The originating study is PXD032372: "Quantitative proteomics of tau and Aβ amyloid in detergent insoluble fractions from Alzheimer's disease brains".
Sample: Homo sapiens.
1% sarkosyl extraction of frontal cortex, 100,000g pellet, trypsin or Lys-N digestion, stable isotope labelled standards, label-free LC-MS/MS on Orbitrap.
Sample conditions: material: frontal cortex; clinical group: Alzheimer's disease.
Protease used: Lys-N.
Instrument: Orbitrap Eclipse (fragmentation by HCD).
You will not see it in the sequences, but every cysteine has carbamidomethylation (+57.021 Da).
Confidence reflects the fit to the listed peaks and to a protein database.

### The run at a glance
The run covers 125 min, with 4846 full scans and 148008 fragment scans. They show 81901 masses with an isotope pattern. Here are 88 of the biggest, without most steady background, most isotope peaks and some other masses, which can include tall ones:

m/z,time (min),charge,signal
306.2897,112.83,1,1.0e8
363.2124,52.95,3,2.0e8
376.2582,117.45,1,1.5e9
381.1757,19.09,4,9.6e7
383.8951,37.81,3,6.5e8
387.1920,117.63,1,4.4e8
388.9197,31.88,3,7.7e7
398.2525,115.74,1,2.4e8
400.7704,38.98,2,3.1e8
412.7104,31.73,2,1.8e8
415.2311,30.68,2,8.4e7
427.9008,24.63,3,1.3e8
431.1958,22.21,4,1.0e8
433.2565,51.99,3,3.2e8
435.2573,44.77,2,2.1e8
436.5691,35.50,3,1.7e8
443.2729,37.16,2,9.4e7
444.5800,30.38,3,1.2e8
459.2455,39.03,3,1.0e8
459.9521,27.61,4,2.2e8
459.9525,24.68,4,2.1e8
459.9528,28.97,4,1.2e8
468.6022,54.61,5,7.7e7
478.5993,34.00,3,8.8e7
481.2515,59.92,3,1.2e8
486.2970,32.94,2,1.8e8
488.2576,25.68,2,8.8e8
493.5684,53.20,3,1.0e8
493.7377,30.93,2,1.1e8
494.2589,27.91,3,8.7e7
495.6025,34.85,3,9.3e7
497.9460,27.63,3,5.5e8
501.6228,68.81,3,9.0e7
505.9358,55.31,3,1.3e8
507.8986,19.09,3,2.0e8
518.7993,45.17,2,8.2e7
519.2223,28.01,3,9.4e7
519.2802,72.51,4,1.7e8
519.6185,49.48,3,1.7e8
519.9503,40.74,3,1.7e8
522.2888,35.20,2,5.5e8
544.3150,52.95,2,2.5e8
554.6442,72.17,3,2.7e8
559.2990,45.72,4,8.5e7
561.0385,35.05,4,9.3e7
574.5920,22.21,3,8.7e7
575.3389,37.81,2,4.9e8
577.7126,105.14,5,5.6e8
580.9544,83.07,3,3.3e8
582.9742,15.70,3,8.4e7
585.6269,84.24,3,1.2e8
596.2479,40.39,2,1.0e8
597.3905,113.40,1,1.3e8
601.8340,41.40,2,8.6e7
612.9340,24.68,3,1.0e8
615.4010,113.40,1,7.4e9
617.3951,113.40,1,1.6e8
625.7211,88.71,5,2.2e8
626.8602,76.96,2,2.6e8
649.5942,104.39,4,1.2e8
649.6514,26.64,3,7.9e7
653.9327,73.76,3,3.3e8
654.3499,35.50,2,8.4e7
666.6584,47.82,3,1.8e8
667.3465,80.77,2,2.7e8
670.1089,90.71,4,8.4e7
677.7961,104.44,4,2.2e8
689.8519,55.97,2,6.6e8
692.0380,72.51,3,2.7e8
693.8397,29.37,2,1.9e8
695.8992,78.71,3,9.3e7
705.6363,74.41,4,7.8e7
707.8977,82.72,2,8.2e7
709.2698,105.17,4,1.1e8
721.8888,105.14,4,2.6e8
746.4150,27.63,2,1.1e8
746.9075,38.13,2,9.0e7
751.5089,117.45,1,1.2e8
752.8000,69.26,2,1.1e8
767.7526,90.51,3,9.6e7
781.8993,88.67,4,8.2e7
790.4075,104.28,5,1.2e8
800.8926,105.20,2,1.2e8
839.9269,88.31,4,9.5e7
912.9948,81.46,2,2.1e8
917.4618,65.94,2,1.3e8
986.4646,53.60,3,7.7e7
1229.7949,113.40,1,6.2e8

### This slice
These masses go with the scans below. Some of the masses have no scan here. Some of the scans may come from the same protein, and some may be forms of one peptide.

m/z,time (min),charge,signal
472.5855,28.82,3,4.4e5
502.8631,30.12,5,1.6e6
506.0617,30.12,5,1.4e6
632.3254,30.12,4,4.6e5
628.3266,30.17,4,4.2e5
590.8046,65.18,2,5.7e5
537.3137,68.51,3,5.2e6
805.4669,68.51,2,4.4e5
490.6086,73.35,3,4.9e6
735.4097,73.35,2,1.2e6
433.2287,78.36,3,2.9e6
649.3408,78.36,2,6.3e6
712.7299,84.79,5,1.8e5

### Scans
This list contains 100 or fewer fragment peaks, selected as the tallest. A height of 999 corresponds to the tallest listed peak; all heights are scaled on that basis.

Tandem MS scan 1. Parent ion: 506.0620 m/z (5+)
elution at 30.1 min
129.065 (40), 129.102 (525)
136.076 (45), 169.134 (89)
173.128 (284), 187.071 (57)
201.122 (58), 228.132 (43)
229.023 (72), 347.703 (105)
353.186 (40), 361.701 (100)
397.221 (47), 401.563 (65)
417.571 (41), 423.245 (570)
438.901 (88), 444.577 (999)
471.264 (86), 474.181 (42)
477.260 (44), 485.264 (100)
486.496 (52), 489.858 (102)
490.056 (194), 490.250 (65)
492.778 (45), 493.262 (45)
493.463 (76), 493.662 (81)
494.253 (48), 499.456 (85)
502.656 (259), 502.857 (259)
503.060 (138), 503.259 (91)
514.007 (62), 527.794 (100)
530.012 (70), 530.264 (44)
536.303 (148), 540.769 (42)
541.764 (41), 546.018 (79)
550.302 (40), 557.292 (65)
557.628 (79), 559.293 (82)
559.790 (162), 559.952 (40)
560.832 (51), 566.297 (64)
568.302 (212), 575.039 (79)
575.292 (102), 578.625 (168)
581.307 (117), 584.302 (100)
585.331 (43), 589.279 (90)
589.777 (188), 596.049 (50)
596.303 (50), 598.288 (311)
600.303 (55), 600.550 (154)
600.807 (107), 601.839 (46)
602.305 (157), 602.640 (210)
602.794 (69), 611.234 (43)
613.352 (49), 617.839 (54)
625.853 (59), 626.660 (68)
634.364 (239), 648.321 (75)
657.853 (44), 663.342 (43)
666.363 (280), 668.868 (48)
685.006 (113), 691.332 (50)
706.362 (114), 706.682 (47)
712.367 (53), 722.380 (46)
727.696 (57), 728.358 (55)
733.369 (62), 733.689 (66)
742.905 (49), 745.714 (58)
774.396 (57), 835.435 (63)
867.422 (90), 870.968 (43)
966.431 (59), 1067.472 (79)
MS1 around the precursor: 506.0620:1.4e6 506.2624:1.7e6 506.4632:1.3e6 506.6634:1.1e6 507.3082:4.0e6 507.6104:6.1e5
Sequence: KTVQQHAGETDPVTTM[+15.9949]RAVRRE (fairly high, 90%)
Peak identities:
568.302 → y9 2+
617.839 → y10 2+ +V
666.363 → y11 2+ +P
444.577 → y11 3+
774.396 → y13 2+ +TD
867.422 → y15 2+ +GE
578.625 → y15 3+
602.305 → y16 3+ +A
733.369 → y19 3+ +QQH
585.331 → b5
722.380 → b6 +H
361.701 → b6 2+
397.221 → b7 2+ +A
490.250 → b9 2+ +GE
540.769 → b10 2+ +T
598.288 → b11 2+ +D
613.352 → y5-NH3
536.303 → y9-CH4SO 2+
559.293 → y9-H2O 2+
559.790 → y9-NH3 2+
634.364 → y11-CH4SO 2+
657.853 → y11-NH3 2+
835.435 → y15-CH4SO 2+
353.186 → b6-NH3 2+
589.279 → b11-H2O 2+
589.777 → b11-NH3 2+
493.262 → parent-CH4SO 5+
502.656 → parent-NH3 5+
493.463 → parent-CH4SO 5+ M+1
493.662 → parent-CH4SO 5+ M+2
502.857 → parent-NH3 5+ M+1
503.060 → parent-NH3 5+ M+2
503.259 → parent-NH3 5+ M+3
602.640 → y16 3+ M+1

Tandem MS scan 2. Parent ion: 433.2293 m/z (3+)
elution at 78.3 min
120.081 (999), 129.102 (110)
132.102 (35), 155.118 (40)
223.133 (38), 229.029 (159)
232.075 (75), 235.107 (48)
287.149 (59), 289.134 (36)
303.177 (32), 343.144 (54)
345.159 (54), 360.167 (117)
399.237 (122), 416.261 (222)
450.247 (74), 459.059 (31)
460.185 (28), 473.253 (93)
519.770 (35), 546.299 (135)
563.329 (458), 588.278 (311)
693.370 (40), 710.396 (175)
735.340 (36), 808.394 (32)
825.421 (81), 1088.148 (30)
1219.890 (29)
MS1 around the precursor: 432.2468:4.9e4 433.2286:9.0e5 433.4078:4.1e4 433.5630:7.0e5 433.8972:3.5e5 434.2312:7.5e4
Sequence: KCALDFFRQI (high, 99%)
Peak identities:
132.102 → y1 +I
416.261 → y3 +RQ
563.329 → y4 +F
710.396 → y5 +F
825.421 → y6 +D
289.134 → b2 +KC
360.167 → b3 +A
473.253 → b4 +L
588.278 → b5 +D
735.340 → b6 +F
519.770 → b8 2+ +FR
399.237 → y3-NH3
546.299 → y4-NH3
693.370 → y5-NH3
808.394 → y6-NH3
343.144 → b3-NH3
232.075 → int CA
345.159 → int CAL
460.185 → int CALD
120.081 → imm. F

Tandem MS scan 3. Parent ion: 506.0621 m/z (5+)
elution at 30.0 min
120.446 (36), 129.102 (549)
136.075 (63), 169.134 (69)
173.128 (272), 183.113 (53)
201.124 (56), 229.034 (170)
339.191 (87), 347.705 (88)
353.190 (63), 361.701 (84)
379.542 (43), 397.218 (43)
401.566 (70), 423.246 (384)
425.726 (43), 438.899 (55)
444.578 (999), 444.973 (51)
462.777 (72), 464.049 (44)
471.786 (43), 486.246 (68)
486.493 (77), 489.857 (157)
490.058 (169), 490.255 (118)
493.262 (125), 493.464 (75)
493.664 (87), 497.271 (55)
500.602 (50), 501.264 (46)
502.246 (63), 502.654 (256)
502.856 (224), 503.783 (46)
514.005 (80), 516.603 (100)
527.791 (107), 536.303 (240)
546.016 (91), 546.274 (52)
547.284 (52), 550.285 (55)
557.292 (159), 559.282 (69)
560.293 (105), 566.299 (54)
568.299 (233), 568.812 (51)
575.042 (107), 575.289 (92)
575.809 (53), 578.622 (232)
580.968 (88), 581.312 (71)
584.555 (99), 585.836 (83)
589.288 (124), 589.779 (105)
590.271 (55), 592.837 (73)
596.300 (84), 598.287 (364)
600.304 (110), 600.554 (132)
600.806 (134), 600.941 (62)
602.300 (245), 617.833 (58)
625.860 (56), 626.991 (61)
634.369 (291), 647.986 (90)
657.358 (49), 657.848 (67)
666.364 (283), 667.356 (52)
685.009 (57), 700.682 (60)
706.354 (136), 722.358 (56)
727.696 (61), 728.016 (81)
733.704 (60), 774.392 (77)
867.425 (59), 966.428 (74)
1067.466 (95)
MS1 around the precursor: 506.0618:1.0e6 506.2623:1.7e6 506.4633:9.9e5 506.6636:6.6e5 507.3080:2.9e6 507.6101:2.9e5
The same precursor as scan 1 and at about the same time. Shared peaks include that scan's y9 2+, y10 2+, y11 2+, y11 3+, y13 2+, y15 2+, y15 3+ and y16 3+.
Sequence: KTVQQHAGETDPVTTM[+15.9949]RAVRRE (fairly high, 90%)
Peak identities:
568.299 → y9 2+
617.833 → y10 2+ +V
666.364 → y11 2+ +P
444.578 → y11 3+
774.392 → y13 2+ +TD
516.603 → y13 3+
867.425 → y15 2+ +GE
578.622 → y15 3+
602.300 → y16 3+ +A
647.986 → y17 3+ +H
361.701 → b6 2+
397.218 → b7 2+ +A
425.726 → b8 2+ +G
490.255 → b9 2+ +E
598.287 → b11 2+ +TD
536.303 → y9-CH4SO 2+
585.836 → y10-CH4SO 2+
657.358 → y11-H2O 2+
657.848 → y11-NH3 2+
353.190 → b6-NH3 2+
589.288 → b11-H2O 2+
589.779 → b11-NH3 2+
493.262 → parent-CH4SO 5+
502.654 → parent-NH3 5+
493.464 → parent-CH4SO 5+ M+1
493.664 → parent-CH4SO 5+ M+2
502.856 → parent-NH3 5+ M+1

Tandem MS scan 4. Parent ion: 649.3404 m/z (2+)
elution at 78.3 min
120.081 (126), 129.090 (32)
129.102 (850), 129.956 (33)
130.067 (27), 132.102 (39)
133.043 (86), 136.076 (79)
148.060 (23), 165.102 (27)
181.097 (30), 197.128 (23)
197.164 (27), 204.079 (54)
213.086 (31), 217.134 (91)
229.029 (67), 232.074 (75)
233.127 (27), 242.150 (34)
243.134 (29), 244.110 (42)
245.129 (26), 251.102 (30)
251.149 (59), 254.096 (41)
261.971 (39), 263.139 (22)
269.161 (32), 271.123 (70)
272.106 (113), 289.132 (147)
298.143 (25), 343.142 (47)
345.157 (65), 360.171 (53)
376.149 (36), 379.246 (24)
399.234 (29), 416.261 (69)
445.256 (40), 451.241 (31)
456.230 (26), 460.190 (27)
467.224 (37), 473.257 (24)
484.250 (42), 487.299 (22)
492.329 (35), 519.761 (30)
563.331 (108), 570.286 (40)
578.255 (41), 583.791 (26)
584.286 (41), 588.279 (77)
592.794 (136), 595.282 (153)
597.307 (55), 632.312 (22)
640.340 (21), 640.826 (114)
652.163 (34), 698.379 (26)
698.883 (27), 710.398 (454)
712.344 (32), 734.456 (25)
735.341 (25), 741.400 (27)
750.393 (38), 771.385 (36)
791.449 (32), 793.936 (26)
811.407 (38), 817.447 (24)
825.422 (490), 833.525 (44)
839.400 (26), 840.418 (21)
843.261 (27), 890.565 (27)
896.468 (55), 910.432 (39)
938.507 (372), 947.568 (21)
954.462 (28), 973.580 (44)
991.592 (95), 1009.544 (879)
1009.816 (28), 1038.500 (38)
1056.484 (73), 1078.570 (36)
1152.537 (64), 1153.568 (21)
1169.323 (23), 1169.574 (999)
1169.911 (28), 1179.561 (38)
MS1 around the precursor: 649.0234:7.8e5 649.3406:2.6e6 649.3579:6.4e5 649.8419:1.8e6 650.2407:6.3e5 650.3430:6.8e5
Same neutral mass as scan 2, in a different charge state and at about the same time. The peaks in common include that scan's b5, b6, b8 2+, y1, y3, y4, y5 and y6.
Sequence: KCALDFFRQI (high, 99%)
Peak identities:
132.102 → y1 +I
416.261 → y3 +RQ
563.331 → y4 +F
710.398 → y5 +F
825.422 → y6 +D
938.507 → y7 +L
1009.544 → y8 +A
1169.574 → y9 +C
289.132 → b2 +KC
360.171 → b3 +A
473.257 → b4 +L
588.279 → b5 +D
735.341 → b6 +F
519.761 → b8 2+ +FR
583.791 → b9 2+ +Q
242.150 → y2-H2O
243.134 → y2-NH3
399.234 → y3-NH3
1152.537 → y9-NH3
271.123 → b2-H2O
272.106 → b2-NH3
343.142 → b3-NH3
456.230 → b4-NH3
445.256 → a4
640.826 → parent-NH3 2+
204.079 → int CA-CO
232.074 → int CA
345.157 → int CAL
451.241 → int FFR
120.081 → imm. F
133.043 → imm. C(cam)
Further peaks fit a co-eluting peptide: KLHIIEVGTPPTGNQPFP, 3+, precursor 649.02. Ions: y2 263.139, b3 379.246, b4 492.329, b6 734.456, b7 833.525, y9 954.462, b9 991.592

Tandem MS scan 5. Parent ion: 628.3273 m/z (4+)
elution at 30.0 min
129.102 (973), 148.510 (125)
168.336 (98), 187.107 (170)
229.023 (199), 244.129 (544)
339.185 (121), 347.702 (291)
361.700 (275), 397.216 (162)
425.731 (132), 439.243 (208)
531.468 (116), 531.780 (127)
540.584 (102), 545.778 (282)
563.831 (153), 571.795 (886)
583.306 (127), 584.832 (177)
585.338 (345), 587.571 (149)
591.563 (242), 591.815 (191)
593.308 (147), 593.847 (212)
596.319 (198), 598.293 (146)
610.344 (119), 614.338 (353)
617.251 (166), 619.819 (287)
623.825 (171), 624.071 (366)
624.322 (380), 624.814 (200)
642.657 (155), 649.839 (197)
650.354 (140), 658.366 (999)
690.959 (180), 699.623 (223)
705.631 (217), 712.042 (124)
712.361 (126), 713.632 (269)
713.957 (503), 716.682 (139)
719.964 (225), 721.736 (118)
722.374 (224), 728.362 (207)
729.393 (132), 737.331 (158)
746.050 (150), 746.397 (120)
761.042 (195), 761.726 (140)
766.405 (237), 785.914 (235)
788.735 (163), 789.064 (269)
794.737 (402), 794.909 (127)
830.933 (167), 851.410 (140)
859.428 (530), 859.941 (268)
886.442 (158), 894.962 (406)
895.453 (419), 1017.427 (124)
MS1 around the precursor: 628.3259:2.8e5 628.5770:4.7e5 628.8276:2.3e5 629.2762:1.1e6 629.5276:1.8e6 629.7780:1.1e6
Relative to scan 1, this peptide measures about 15.99 Da lighter. The peaks in common include scan 1's b5, b6 2+, b7 2+ and b11 2+. Moved by the same mass, divided by the ion's charge: scan 1's y11 2+ to 658.366, y11 3+ to 439.243, y13 2+ to 766.405, y15 2+ to 859.428.
Sequence: KTVQQHAGETDPVTTMRAVRRE (fairly high, 90%)
Peak identities:
658.366 → y11 2+
439.243 → y11 3+
766.405 → y13 2+ +TD
830.933 → y14 2+ +E
859.428 → y15 2+ +G
894.962 → y16 2+ +A
642.657 → y17 3+ +H
761.042 → y20 3+ +VQQ
794.737 → y21 3+ +T
585.338 → b5
361.700 → b6 2+ +H
397.216 → b7 2+ +A
425.731 → b8 2+ +G
598.293 → b11 2+ +ETD
886.442 → y16-NH3 2+
531.780 → b10-H2O 2+
623.825 → parent-H2O 4+
624.071 → parent-NH3 4+
624.322 → parent-NH3 4+ M+1

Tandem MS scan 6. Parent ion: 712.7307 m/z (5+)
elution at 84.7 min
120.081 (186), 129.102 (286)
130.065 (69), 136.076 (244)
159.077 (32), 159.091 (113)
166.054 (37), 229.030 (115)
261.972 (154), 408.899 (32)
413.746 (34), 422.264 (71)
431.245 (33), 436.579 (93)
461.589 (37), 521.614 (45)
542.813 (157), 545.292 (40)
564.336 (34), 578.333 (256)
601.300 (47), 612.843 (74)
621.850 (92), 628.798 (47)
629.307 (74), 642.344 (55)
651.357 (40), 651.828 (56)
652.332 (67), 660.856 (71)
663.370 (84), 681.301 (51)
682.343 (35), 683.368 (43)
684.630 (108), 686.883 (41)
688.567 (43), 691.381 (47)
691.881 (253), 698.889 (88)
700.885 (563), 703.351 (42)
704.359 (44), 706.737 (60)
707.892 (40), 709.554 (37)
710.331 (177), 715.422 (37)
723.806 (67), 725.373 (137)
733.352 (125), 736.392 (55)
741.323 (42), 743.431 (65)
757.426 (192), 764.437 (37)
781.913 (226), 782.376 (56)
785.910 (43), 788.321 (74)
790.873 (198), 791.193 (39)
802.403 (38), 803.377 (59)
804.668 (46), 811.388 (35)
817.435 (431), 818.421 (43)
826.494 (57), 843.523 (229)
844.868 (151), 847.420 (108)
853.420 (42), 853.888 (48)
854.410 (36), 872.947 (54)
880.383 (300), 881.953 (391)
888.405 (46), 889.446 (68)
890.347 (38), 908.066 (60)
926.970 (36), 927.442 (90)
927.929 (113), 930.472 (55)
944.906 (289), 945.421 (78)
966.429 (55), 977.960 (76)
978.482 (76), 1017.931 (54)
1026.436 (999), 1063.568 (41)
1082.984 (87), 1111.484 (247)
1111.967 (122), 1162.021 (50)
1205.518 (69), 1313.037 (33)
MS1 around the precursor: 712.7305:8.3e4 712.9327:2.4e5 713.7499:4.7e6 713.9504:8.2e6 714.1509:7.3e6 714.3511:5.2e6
Sequence: KRHCAEPFTEYWTCIDYTGQQLFRHCR (fairly high, 90%)
Peak identities:
601.300 → y9 2+
651.828 → y10 2+ +T
733.352 → y11 2+ +Y
790.873 → y12 2+ +D
847.420 → y13 2+ +I
927.442 → y14 2+ +C
977.960 → y15 2+ +T
422.264 → b3 +KRH
782.376 → b6 +CAE
628.798 → b10 2+
710.331 → b11 2+ +Y
803.377 → b12 2+ +W
853.888 → b13 2+ +T
120.081 → imm. F
136.076 → imm. Y
159.091 → imm. W
652.332 → y10 2+ M+1

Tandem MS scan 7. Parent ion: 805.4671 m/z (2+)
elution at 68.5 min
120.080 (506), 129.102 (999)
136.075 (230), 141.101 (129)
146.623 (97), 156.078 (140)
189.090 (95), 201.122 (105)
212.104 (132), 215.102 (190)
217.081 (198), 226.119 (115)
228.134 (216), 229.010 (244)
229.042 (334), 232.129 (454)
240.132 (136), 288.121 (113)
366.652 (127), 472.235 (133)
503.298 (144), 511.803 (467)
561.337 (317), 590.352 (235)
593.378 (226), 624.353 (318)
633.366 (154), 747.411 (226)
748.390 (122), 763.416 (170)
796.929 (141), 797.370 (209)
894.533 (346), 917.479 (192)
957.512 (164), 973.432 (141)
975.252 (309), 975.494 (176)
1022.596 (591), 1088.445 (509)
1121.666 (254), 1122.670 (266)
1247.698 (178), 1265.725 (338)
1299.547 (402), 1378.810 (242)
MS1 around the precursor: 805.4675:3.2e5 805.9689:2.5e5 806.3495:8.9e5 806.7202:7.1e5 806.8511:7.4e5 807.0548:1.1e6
Sequence: KITHLSTLQVGSLNV (fairly high, 90%)
Peak identities:
232.129 → y2 +NV
593.378 → b5
894.533 → b8 +STL
1022.596 → b9 +Q
511.803 → b9 2+
1121.666 → b10 +V
561.337 → b10 2+
1265.725 → b12 +GS
633.366 → b12 2+
1378.810 → b13 +L
215.102 → y2-NH3
472.235 → y5-NH3
503.298 → b9-NH3 2+
1247.698 → b12-H2O
624.353 → b12-H2O 2+
1122.670 → b10 M+1

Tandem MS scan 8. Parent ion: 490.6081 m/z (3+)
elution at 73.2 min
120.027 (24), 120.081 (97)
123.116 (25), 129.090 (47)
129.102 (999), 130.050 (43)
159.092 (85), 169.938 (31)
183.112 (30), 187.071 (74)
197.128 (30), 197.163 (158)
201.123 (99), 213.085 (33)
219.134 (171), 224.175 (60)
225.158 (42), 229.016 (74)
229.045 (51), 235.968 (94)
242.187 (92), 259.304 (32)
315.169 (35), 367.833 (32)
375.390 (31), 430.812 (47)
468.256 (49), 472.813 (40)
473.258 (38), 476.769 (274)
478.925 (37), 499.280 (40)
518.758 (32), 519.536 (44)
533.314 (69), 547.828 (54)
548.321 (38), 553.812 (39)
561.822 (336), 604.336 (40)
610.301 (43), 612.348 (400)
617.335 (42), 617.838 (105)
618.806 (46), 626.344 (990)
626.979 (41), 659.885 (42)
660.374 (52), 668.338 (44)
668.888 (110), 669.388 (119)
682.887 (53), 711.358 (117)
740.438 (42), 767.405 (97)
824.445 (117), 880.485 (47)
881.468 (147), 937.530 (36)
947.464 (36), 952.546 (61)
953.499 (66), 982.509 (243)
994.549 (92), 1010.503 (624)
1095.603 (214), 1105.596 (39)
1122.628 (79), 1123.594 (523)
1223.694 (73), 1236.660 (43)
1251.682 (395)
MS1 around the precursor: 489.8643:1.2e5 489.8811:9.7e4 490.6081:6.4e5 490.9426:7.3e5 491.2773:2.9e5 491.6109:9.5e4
Sequence: KLGWVRPDLGELS (high, 99%)
Peak identities:
219.134 → y2 +LS
242.187 → b2 +KL
952.546 → b8
476.769 → b8 2+
533.314 → b9 2+ +L
1122.628 → b10 +G
561.822 → b10 2+
1251.682 → b11 +E
626.344 → b11 2+
682.887 → b12 2+ +L
201.123 → y2-H2O
224.175 → b2-H2O
225.158 → b2-NH3
468.256 → b4-NH3
1105.596 → b10-NH3
617.335 → b11-H2O 2+
617.838 → b11-NH3 2+
1223.694 → a11
499.280 → int GWVR
159.092 → imm. W

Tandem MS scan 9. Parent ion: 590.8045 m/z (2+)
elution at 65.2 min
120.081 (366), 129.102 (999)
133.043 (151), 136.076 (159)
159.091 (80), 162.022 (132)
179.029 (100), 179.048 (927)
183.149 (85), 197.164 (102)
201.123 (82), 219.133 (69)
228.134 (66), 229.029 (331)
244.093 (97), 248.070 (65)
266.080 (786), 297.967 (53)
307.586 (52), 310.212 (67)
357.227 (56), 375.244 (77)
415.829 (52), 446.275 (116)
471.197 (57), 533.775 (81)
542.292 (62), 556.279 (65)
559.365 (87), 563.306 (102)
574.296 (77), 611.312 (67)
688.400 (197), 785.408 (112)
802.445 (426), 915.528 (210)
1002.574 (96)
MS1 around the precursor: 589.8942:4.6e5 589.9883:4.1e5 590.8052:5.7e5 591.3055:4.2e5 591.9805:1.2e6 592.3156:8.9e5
Sequence: KFVALENISC (high, 99%)
Peak identities:
179.048 → y1 +C
266.080 → y2 +S
446.275 → b4
559.365 → b5 +L
688.400 → b6 +E
802.445 → b7 +N
915.528 → b8 +I
248.070 → y2-H2O
357.227 → b3-H2O
201.123 → int IS
228.134 → int NI
244.093 → int EN
120.081 → imm. F
133.043 → imm. C(cam)

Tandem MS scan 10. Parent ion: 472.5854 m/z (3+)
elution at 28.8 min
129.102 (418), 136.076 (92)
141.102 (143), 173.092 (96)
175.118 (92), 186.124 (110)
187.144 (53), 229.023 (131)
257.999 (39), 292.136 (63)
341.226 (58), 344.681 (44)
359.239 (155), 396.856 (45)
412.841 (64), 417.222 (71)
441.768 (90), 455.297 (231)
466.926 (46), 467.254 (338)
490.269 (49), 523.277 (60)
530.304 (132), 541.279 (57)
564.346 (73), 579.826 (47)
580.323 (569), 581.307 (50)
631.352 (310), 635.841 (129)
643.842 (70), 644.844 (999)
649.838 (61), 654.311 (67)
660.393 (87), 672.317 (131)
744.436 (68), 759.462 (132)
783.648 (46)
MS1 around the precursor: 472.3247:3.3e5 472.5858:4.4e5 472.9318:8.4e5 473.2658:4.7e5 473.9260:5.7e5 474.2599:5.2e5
Sequence: KCQPSAITLNRQ (fairly high, 90%)
Peak identities:
417.222 → y3 +NRQ
530.304 → y4 +L
631.352 → y5 +T
744.436 → y6 +I
672.317 → b6
292.136 → b5-H2O 2+
654.311 → b6-H2O

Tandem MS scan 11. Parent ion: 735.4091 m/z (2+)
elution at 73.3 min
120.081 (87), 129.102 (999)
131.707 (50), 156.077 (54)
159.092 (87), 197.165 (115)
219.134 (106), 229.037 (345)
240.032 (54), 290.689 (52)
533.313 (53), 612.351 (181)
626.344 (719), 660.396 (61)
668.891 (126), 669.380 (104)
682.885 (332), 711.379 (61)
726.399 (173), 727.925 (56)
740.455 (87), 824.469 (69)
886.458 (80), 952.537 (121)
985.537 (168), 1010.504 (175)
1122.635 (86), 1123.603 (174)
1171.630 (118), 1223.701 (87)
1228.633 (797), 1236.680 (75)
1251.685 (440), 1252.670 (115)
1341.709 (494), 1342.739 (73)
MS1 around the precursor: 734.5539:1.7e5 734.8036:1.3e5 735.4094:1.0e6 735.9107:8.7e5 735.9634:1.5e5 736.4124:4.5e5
Same neutral mass as scan 8, at another charge and at about the same time. Recurring here: that scan's b8, b9 2+, b10, b11, b11 2+, b12 2+ and y2.
Sequence: KLGWVRPDLGELS (high, 99%)
Peak identities:
219.134 → y2 +LS
886.458 → y8
985.537 → y9 +V
1228.633 → y11 +GW
1341.709 → y12 +L
740.455 → b6
952.537 → b8 +PD
533.313 → b9 2+ +L
1122.635 → b10 +G
1251.685 → b11 +E
626.344 → b11 2+
682.885 → b12 2+ +L
726.399 → parent-H2O 2+
159.092 → imm. W

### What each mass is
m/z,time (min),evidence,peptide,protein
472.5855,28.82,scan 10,KCQPSAITLNRQ,NPLOC4
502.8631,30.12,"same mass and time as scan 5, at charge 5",KTVQQHAGETDPVTTMRAVRRE,HAGH
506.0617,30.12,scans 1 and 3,KTVQQHAGETDPVTTM[+15.9949]RAVRRE,HAGH
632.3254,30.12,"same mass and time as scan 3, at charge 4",KTVQQHAGETDPVTTM[+15.9949]RAVRRE,HAGH
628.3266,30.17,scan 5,KTVQQHAGETDPVTTMRAVRRE,HAGH
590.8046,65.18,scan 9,KFVALENISC,NPLOC4
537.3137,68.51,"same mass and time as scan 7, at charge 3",KITHLSTLQVGSLNV,HAGH
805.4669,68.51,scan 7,KITHLSTLQVGSLNV,HAGH
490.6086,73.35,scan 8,KLGWVRPDLGELS,NDUFA8
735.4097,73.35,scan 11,KLGWVRPDLGELS,NDUFA8
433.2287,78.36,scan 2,KCALDFFRQI,NDUFA8
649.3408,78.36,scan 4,KCALDFFRQI,NDUFA8
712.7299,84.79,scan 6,KRHCAEPFTEYWTCIDYTGQQLFRHCR,NDUFA8

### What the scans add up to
- Scans 1, 3, 5 and 7: 2 peptides of Hydroxyacylglutathione hydrolase, mitochondrial (HAGH, Q16775). These scans cover residues 136-150 and 278-299 of its 308 residues.
- Scans 2, 4, 6, 8 and 11: 3 peptides of NADH dehydrogenase [ubiquinone] 1 alpha subcomplex subunit 8 (NDUFA8, P51970). These scans cover residues 65-101 and 114-126 of its 172 residues.
- Scans 9 and 10: 2 peptides of Nuclear protein localization protein 4 homolog (NPLOC4, Q8TAT6). These scans cover residues 179-188 and 207-218 of its 608 residues.